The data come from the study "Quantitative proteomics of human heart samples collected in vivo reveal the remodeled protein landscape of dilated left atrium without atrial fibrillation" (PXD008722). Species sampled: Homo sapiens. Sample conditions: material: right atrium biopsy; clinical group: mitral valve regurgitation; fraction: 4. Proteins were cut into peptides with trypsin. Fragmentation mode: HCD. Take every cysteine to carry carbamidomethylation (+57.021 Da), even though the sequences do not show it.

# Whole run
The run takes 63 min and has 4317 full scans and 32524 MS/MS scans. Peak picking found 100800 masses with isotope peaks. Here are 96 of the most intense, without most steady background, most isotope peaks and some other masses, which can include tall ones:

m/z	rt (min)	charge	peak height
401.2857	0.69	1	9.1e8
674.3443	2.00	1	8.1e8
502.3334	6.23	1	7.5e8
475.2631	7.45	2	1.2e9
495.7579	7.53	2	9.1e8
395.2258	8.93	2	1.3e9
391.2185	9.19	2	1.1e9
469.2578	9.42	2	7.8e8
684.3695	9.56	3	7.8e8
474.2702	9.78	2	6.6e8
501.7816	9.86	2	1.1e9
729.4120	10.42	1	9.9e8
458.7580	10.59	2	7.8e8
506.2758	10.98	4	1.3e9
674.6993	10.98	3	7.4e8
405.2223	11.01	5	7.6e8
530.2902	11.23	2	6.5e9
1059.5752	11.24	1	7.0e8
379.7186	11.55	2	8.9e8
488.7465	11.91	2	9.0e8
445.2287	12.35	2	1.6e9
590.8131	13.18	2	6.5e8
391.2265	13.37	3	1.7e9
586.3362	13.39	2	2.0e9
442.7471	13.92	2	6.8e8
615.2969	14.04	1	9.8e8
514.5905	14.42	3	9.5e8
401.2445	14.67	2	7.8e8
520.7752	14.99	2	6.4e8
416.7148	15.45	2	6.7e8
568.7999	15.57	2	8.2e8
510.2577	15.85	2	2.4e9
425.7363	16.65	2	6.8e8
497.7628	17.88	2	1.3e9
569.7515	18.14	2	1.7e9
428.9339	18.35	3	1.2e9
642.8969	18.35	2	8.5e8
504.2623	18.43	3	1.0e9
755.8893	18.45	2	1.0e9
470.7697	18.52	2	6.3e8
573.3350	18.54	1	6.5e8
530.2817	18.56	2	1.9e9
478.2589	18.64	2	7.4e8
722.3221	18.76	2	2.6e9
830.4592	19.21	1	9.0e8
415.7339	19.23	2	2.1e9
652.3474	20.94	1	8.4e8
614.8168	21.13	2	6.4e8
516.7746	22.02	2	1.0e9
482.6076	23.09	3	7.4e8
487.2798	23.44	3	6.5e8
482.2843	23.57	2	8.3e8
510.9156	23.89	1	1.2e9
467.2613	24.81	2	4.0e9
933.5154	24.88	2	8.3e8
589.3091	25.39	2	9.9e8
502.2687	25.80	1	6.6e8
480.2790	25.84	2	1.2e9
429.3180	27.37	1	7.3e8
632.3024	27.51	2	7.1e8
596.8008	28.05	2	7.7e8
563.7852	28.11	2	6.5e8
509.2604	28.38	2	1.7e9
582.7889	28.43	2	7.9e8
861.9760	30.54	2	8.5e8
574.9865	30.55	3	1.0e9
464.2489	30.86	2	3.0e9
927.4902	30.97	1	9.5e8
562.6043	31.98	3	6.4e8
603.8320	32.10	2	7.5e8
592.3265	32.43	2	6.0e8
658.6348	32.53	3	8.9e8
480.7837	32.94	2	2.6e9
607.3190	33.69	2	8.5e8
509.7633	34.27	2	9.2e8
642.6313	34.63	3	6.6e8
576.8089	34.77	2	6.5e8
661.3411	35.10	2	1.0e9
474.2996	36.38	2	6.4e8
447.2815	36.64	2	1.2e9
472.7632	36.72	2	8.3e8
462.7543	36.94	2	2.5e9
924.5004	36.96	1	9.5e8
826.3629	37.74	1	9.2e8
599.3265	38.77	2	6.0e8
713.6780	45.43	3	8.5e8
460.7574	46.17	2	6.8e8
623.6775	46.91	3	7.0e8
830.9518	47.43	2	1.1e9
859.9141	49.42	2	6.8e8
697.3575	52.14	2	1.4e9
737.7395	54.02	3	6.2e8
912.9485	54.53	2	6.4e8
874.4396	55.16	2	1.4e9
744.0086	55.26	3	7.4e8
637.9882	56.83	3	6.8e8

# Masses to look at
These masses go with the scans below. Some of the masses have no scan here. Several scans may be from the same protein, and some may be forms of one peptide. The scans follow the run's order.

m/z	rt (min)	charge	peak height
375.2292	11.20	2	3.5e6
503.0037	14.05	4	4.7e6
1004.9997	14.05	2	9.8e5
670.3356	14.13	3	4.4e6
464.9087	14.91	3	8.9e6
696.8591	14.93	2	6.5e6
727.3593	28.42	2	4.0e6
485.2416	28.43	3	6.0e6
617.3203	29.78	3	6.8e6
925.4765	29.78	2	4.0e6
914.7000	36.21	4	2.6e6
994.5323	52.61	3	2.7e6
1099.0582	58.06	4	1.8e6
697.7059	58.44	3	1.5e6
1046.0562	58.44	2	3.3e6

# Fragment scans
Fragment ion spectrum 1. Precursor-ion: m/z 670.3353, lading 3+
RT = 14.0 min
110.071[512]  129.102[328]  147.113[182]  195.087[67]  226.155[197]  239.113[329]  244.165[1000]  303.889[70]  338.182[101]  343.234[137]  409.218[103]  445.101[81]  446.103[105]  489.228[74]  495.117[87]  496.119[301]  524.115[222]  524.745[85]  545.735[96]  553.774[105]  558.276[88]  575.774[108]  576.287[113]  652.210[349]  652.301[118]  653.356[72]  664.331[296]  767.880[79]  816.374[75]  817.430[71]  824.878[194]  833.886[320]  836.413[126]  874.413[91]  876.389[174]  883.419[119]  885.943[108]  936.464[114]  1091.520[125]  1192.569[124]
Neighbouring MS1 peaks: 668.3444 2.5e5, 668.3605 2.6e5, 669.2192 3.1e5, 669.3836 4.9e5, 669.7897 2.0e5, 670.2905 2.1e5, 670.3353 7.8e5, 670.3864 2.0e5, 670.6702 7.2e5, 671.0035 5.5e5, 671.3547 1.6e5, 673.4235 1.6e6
Shortlist:
1. HTVHTIQTSKDDTSDVPK (99%)
From: Cardiomyopathy-associated protein 5 (CMYA5, Q8N3K9)
Marked peaks: 147.113 = y1, 244.165 = y2, 343.234 = y3, 876.389 = y8, 1091.520 = y10, 1192.569 = y11, 767.880 = y14++, 836.413 = y15++, 885.943 = y16++, 936.464 = y17++, 239.113 = b2, 338.182 = b3, 576.287 = b5, 817.430 = b7, 409.218 = b7++, 833.886 = b15++, 883.419 = b16++, 129.102 = y1-H2O, 226.155 = y2-H2O, 652.301 = y12-NH3++, 558.276 = b5-H2O, 824.878 = b15-H2O++, 874.413 = b16-H2O++, 664.331 = precursor-H2O+++, 110.071 = immonium H

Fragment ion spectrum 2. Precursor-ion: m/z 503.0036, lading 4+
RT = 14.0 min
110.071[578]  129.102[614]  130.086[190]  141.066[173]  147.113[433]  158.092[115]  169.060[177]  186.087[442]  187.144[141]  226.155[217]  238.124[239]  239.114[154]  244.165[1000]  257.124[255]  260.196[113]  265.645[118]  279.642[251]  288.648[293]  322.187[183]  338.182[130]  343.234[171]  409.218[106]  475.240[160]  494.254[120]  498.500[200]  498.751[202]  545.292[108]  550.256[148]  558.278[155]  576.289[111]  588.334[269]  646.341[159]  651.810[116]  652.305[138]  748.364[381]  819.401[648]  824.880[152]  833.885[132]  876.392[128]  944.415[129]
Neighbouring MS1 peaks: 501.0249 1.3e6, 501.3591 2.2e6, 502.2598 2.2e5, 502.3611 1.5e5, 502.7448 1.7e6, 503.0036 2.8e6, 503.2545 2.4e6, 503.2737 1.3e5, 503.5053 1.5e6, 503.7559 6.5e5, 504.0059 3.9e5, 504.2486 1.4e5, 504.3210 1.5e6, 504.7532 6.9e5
The same neutral mass as scan 1, in a different charge state and at about the same time. Recurring here: scan 1's b3, b5, b7++, b15++, y1, y2, y3 and y8.
Shortlist:
1. HTVHTIQTSKDDTSDVPK (99%)
From: Cardiomyopathy-associated protein 5 (CMYA5, Q8N3K9)
Marked peaks: 147.113 = y1, 244.165 = y2, 343.234 = y3, 545.292 = y5, 646.341 = y6, 876.392 = y8, 239.114 = b2, 338.182 = b3, 475.240 = b4, 238.124 = b4++, 576.289 = b5, 288.648 = b5++, 409.218 = b7++, 833.885 = b15++, 129.102 = y1-H2O, 130.086 = y1-NH3, 226.155 = y2-H2O, 651.810 = y12-H2O++, 652.305 = y12-NH3++, 558.278 = b5-H2O, 279.642 = b5-H2O++, 494.254 = b9-H2O++, 824.880 = b15-H2O++, 498.500 = precursor-H2O++++, 498.751 = precursor-NH3++++, 110.071 = immonium H

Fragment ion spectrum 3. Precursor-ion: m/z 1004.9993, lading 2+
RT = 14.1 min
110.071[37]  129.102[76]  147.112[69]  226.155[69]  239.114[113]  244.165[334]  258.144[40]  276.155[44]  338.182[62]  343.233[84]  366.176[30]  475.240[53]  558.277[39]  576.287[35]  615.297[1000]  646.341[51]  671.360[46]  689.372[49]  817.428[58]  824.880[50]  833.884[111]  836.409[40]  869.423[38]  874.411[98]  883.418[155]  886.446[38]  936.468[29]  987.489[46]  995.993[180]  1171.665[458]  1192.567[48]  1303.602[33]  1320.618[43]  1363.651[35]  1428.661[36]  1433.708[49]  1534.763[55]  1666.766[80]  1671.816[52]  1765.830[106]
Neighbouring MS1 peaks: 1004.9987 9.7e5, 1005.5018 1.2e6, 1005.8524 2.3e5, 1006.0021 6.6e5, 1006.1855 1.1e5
Same neutral mass as scan 1, at another charge and at about the same time. The peaks in common include that scan's b15++, b16++, y1, y2, y3, y11, y15++ and y17++.
Shortlist:
1. HTVHTIQTSKDDTSDVPK (99%)
From: Cardiomyopathy-associated protein 5 (CMYA5, Q8N3K9)
Marked peaks: 147.112 = y1, 244.165 = y2, 343.233 = y3, 646.341 = y6, 1192.567 = y11, 1320.618 = y12, 1433.708 = y13, 1534.763 = y14, 1671.816 = y15, 836.409 = y15++, 936.468 = y17++, 239.114 = b2, 338.182 = b3, 475.240 = b4, 576.287 = b5, 689.372 = b6, 817.428 = b7, 1363.651 = b12, 1666.766 = b15, 833.884 = b15++, 1765.830 = b16, 883.418 = b16++, 129.102 = y1-H2O, 226.155 = y2-H2O, 1303.602 = y12-NH3, 558.277 = b5-H2O, 671.360 = b6-H2O, 824.880 = b15-H2O++, 874.411 = b16-H2O++, 995.993 = precursor-H2O++, 110.071 = immonium H

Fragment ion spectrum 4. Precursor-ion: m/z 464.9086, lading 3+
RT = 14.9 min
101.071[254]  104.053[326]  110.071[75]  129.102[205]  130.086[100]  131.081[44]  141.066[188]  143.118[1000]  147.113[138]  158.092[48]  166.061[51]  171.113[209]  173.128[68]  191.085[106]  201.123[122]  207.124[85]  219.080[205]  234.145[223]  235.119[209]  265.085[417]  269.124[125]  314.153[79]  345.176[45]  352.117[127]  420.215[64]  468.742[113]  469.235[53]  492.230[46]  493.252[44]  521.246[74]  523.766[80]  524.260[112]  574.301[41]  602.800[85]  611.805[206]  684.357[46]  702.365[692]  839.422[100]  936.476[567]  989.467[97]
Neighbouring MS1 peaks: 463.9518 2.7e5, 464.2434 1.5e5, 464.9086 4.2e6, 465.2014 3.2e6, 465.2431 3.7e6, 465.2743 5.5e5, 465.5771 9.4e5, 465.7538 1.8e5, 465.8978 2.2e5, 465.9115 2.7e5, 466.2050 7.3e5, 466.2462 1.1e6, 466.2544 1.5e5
Shortlist:
1. AVGTQPHPLEESK (99%)
From: Cardiomyopathy-associated protein 5 (CMYA5, Q8N3K9)
Marked peaks: 147.113 = y1, 234.145 = y2, 492.230 = y4, 702.365 = y6, 839.422 = y7, 420.215 = y7++, 936.476 = y8, 468.742 = y8++, 611.805 = y11++, 171.113 = b2, 129.102 = y1-H2O, 130.086 = y1-NH3, 345.176 = y3-H2O, 684.357 = y6-H2O, 523.766 = y9-H2O++, 524.260 = y9-NH3++, 602.800 = y11-H2O++, 143.118 = a2, 207.124 = internal-PH-CO, 235.119 = internal-PH, 574.301 = internal-PHPLE, 101.071 = immonium Q, 110.071 = immonium H

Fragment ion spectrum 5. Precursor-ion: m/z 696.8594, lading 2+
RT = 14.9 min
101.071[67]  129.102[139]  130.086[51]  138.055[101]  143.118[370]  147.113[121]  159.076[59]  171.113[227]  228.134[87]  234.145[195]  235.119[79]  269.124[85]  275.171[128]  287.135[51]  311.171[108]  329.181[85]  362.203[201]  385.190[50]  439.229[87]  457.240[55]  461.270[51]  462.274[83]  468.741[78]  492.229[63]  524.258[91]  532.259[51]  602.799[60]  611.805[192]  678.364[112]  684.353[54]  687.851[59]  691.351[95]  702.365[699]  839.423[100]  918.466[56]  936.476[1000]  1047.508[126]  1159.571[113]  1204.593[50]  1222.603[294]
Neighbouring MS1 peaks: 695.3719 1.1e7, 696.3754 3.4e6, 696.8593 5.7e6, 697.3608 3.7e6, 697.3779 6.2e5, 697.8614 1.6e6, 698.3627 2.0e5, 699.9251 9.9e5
The same neutral mass as scan 4, in a different charge state and at about the same time. The peaks in common include scan 4's y1, y2, y4, y6, y7, y8, y8++ and y11++.
Shortlist:
1. AVGTQPHPLEESK (99%)
From: Cardiomyopathy-associated protein 5 (CMYA5, Q8N3K9)
Marked peaks: 147.113 = y1, 234.145 = y2, 492.229 = y4, 702.365 = y6, 839.423 = y7, 936.476 = y8, 468.741 = y8++, 1222.603 = y11, 611.805 = y11++, 171.113 = b2, 228.134 = b3, 329.181 = b4, 457.240 = b5, 691.351 = b7, 1159.571 = b11, 129.102 = y1-H2O, 130.086 = y1-NH3, 684.353 = y6-H2O, 918.466 = y8-H2O, 1047.508 = y9-NH3, 524.258 = y9-NH3++, 1204.593 = y11-H2O, 602.799 = y11-H2O++, 311.171 = b4-H2O, 439.229 = b5-H2O, 143.118 = a2, 687.851 = precursor-H2O++, 159.076 = internal-GT, 235.119 = internal-PH, 269.124 = internal-GTQ-H2O, 287.135 = internal-GTQ, 101.071 = immonium Q

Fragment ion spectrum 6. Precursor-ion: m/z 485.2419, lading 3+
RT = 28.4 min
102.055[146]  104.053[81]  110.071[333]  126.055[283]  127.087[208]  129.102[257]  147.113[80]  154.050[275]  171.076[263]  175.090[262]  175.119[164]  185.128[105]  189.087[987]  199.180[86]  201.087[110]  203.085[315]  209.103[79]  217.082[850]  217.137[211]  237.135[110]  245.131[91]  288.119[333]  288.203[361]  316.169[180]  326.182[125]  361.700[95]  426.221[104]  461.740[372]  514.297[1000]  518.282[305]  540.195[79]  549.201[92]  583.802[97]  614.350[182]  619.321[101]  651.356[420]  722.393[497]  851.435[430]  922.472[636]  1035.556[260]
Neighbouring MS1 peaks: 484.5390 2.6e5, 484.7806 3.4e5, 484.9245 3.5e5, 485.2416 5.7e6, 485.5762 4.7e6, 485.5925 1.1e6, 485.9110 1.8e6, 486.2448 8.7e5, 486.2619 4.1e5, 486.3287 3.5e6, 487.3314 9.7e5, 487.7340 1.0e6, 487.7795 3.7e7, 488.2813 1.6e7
Shortlist:
1. SEAMLAEAHPEIR (99%)
From: Cardiomyopathy-associated protein 5 (CMYA5, Q8N3K9)
Marked peaks: 175.119 = y1, 288.203 = y2, 514.297 = y4, 651.356 = y5, 326.182 = y5++, 722.393 = y6, 361.700 = y6++, 851.435 = y7, 426.221 = y7++, 922.472 = y8, 461.740 = y8++, 1035.556 = y9, 518.282 = y9++, 583.802 = y10++, 619.321 = y11++, 217.082 = b2, 288.119 = b3, 189.087 = a2, 175.090 = internal-AM-CO, 185.128 = internal-LA, 201.087 = internal-EA, 203.085 = internal-AM, 209.103 = internal-AH, 217.137 = internal-ML-CO, 245.131 = internal-ML, 316.169 = internal-AML, 102.055 = immonium E, 104.053 = immonium M, 110.071 = immonium H

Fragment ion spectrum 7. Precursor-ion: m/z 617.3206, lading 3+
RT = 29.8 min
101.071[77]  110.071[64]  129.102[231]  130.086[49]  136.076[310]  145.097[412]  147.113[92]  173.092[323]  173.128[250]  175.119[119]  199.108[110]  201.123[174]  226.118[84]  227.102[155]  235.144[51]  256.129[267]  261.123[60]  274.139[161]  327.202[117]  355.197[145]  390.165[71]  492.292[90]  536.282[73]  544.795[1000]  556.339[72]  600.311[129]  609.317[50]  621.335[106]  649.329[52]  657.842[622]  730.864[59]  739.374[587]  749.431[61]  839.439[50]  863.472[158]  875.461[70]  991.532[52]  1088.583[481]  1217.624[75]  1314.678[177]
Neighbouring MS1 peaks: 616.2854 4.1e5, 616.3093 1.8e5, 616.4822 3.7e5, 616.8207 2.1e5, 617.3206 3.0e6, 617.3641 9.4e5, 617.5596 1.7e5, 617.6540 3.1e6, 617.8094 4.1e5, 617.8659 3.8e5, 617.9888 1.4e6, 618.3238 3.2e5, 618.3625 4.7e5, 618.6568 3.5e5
Shortlist:
1. TATVYPEPQNKEAFVR (99%)
From: NADP-dependent malic enzyme (ME1, P48163)
Marked peaks: 175.119 = y1, 492.292 = y4, 621.335 = y5, 749.431 = y6, 863.472 = y7, 991.532 = y8, 1088.583 = y9, 544.795 = y9++, 1217.624 = y10, 609.317 = y10++, 1314.678 = y11, 657.842 = y11++, 739.374 = y12++, 839.439 = y14++, 173.092 = b2, 274.139 = b3, 536.282 = y9-NH3++, 600.311 = y10-H2O++, 649.329 = y11-NH3++, 730.864 = y12-NH3++, 256.129 = b3-H2O, 355.197 = b4-H2O, 145.097 = a2, 173.128 = internal-TV-CO, 199.108 = internal-PE-CO, 201.123 = internal-TV, 226.118 = internal-PQ, 227.102 = internal-PE, 261.123 = internal-YP, 390.165 = internal-YPE, 101.071 = immonium Q, 136.076 = immonium Y

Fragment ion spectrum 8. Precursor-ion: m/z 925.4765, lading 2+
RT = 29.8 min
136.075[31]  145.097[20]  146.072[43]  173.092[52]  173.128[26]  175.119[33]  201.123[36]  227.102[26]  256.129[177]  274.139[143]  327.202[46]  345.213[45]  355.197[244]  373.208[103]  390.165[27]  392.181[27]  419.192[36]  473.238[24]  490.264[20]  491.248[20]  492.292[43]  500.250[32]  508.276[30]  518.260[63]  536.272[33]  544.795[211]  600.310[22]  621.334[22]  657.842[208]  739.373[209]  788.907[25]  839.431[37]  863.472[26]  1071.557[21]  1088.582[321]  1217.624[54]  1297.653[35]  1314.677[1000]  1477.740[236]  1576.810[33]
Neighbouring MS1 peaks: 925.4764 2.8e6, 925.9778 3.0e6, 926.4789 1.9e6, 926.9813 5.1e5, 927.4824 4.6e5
The same neutral mass as scan 7, in a different charge state and at about the same time. The peaks in common include that scan's y7, y9, y9++, y10, y11, y11++, y12++ and y14++.
Shortlist:
1. TATVYPEPQNKEAFVR (99%)
From: NADP-dependent malic enzyme (ME1, P48163)
Marked peaks: 175.119 = y1, 492.292 = y4, 621.334 = y5, 863.472 = y7, 1088.582 = y9, 544.795 = y9++, 1217.624 = y10, 1314.677 = y11, 657.842 = y11++, 1477.740 = y12, 739.373 = y12++, 1576.810 = y13, 788.907 = y13++, 839.431 = y14++, 173.092 = b2, 274.139 = b3, 373.208 = b4, 536.272 = b5, 1071.557 = y9-NH3, 600.310 = y10-H2O++, 1297.653 = y11-NH3, 256.129 = b3-H2O, 355.197 = b4-H2O, 518.260 = b5-H2O, 145.097 = a2, 345.213 = a4, 508.276 = a5, 173.128 = internal-TV-CO, 201.123 = internal-TV, 227.102 = internal-PE, 390.165 = internal-YPE, 136.075 = immonium Y

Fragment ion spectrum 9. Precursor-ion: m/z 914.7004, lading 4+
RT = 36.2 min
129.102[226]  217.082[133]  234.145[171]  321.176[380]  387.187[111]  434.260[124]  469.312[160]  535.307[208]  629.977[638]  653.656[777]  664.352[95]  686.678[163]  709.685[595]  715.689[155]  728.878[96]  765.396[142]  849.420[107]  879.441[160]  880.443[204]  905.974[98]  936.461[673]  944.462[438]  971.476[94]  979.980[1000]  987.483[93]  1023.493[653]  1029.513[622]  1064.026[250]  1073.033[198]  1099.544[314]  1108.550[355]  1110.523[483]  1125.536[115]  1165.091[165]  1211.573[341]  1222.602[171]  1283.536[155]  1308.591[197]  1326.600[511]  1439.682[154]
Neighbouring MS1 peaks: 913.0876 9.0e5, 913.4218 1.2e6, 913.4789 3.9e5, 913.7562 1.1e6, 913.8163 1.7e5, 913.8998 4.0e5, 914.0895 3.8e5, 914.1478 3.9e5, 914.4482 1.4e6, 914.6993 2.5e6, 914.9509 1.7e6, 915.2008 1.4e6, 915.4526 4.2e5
Shortlist:
1. KQVLPHSAEESHLSSQEAVSALDTSSGNTETLSSK selected as M+1 (99%)
From: Cardiomyopathy-associated protein 5 (CMYA5, Q8N3K9)
Marked peaks: 234.145 = y2, 321.176 = y3, 434.260 = y4, 535.307 = y5, 664.352 = y6, 765.396 = y7, 879.441 = y8, 936.461 = y9, 1023.493 = y10, 1110.523 = y11, 1211.573 = y12, 1326.600 = y13, 1439.682 = y14, 469.312 = b4, 728.878 = b13++, 944.462 = b17++, 629.977 = b17+++, 979.980 = b18++, 653.656 = b18+++, 1029.513 = b19++, 686.678 = b19+++, 1073.033 = b20++, 715.689 = b20+++, 1108.550 = b21++, 1165.091 = b22++, 1222.602 = b23++, 129.102 = y1-H2O, 1308.591 = y13-H2O, 971.476 = b18-NH3++, 1064.026 = b20-H2O++, 1099.544 = b21-H2O++, 217.082 = internal-ES, 387.187 = internal-EAVS, 880.443 = y8 13C

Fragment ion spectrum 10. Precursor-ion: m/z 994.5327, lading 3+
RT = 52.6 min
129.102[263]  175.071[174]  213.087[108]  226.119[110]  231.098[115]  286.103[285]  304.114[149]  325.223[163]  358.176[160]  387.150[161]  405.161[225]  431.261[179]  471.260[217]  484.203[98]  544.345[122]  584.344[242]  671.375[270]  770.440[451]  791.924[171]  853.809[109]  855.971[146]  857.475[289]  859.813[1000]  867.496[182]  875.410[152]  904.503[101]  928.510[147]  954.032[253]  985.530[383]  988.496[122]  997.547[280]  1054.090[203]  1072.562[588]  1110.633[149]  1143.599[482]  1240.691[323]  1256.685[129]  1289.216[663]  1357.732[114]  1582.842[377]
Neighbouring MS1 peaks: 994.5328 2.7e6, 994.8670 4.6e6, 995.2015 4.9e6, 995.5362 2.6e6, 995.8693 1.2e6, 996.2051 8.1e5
Shortlist:
1. SSETPPYLLSPVKPQTLASGASPEINAVK (99%)
From: Cardiomyopathy-associated protein 5 (CMYA5, Q8N3K9)
Marked peaks: 431.261 = y4, 544.345 = y5, 770.440 = y7, 857.475 = y8, 928.510 = y9, 985.530 = y10, 1072.562 = y11, 1143.599 = y12, 1256.685 = y13, 1357.732 = y14, 1582.842 = y16, 791.924 = y16++, 855.971 = y17++, 954.032 = y19++, 997.547 = y20++, 1054.090 = y21++, 1110.633 = y22++, 1240.691 = y24++, 1289.216 = y25++, 175.071 = b2, 304.114 = b3, 405.161 = b4, 875.410 = b8, 988.496 = b9, 129.102 = y1-H2O, 286.103 = b3-H2O, 387.150 = b4-H2O, 484.203 = b5-H2O, 213.087 = internal-ET-H2O, 226.119 = internal-PQ, 231.098 = internal-ET, 325.223 = internal-PVK, 358.176 = internal-PPY, 471.260 = internal-PPYL, 584.344 = internal-PPYLL, 671.375 = internal-PPYLLS

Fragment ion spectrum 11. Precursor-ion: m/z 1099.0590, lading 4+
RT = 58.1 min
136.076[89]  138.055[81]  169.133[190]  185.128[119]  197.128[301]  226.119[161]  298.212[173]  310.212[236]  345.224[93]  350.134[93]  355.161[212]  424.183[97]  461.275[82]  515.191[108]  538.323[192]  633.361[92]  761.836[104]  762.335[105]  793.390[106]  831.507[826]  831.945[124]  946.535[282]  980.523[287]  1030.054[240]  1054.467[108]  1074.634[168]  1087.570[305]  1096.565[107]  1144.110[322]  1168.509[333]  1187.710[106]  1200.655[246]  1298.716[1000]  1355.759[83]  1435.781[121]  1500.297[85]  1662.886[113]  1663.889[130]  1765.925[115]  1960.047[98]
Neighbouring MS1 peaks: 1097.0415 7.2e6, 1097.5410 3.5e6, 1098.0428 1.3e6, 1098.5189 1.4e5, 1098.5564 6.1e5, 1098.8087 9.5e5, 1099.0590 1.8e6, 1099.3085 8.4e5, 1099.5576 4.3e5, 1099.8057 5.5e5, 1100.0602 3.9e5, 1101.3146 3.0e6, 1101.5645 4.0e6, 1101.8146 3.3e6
Shortlist:
1. LALYTACGGM[Oxidation]NPQECLPVILDVGTENEELLKDPLYIGLR selected as M+2 (90%)
From: NADP-dependent malic enzyme (ME1, P48163)
Marked peaks: 345.224 = y3, 831.507 = y7, 946.535 = y8, 1074.634 = y9, 1187.710 = y10, 1960.047 = y17, 980.523 = y17++, 1030.054 = y18++, 1087.570 = y19++, 1144.110 = y20++, 1200.655 = y21++, 1298.716 = y23++, 185.128 = b2, 298.212 = b3, 461.275 = b4, 633.361 = b6, 793.390 = b7, 1054.467 = b10, 1168.509 = b11, 169.133 = internal-PV-CO, 197.128 = internal-PV, 226.119 = internal-PQ, 310.212 = internal-LPV, 355.161 = internal-PQE, 515.191 = internal-PQEC, 538.323 = internal-PVILD, 136.076 = immonium Y

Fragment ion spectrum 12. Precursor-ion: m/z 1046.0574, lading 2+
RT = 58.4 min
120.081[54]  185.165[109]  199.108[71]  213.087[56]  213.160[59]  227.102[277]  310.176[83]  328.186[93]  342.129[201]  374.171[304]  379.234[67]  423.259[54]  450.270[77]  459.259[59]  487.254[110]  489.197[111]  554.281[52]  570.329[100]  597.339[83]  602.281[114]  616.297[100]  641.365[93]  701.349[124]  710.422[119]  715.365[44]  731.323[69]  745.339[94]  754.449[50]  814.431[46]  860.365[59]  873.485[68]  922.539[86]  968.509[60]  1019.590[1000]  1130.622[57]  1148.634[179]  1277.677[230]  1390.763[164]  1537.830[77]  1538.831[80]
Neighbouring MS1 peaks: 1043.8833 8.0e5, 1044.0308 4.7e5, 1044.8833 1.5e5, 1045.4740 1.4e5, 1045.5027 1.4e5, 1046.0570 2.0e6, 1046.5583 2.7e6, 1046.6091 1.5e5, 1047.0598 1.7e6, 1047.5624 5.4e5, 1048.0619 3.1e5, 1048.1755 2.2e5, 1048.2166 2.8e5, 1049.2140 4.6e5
Shortlist:
1. VIDPEFLEEPPALAFLYK (99%)
From: Cardiomyopathy-associated protein 5 (CMYA5, Q8N3K9)
Marked peaks: 310.176 = y2, 423.259 = y3, 570.329 = y4, 641.365 = y5, 754.449 = y6, 922.539 = y8, 1019.590 = y9, 1148.634 = y10, 1277.677 = y11, 1390.763 = y12, 1537.830 = y13, 213.160 = b2, 328.186 = b3, 554.281 = b5, 701.349 = b6, 814.431 = b7, 1130.622 = y10-H2O, 185.165 = a2, 199.108 = internal-PE-CO, 213.087 = internal-DP, 227.102 = internal-PE, 342.129 = internal-DPE, 374.171 = internal-PEF, 379.234 = internal-PPAL, 450.270 = internal-PPALA, 487.254 = internal-PEFL, 489.197 = internal-DPEF, 597.339 = internal-PPALAF, 616.297 = internal-PEFLE, 745.339 = internal-PEFLEE, 120.081 = immonium F, 1538.831 = y13 13C

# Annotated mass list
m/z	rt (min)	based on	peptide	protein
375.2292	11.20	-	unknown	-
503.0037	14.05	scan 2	HTVHTIQTSKDDTSDVPK	CMYA5
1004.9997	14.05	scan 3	HTVHTIQTSKDDTSDVPK	CMYA5
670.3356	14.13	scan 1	HTVHTIQTSKDDTSDVPK	CMYA5
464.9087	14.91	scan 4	AVGTQPHPLEESK	CMYA5
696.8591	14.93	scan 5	AVGTQPHPLEESK	CMYA5
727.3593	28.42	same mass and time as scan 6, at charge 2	SEAMLAEAHPEIR	CMYA5
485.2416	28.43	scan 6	SEAMLAEAHPEIR	CMYA5
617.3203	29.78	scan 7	TATVYPEPQNKEAFVR	ME1
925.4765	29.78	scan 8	TATVYPEPQNKEAFVR	ME1
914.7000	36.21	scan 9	KQVLPHSAEESHLSSQEAVSALDTSSGNTETLSSK selected as M+1	CMYA5
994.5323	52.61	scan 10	SSETPPYLLSPVKPQTLASGASPEINAVK	CMYA5
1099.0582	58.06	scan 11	LALYTACGGM[Oxidation]NPQECLPVILDVGTENEELLKDPLYIGLR selected as M+2	ME1
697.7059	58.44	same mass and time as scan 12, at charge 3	VIDPEFLEEPPALAFLYK	CMYA5
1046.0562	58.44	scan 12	VIDPEFLEEPPALAFLYK	CMYA5

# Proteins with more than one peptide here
- Scans 1, 2, 3, 4, 5, 6, 9, 10 and 12: 6 peptides of Cardiomyopathy-associated protein 5 (CMYA5, Q8N3K9). These scans cover residues 1944-1978, 2598-2610, 2614-2626, 2804-2832, 2846-2863 and 3177-3194 of its 4069 residues.
- Scans 7, 8 and 11: 2 peptides of NADP-dependent malic enzyme (ME1, P48163). These scans cover residues 174-212 and 526-541 of its 572 residues.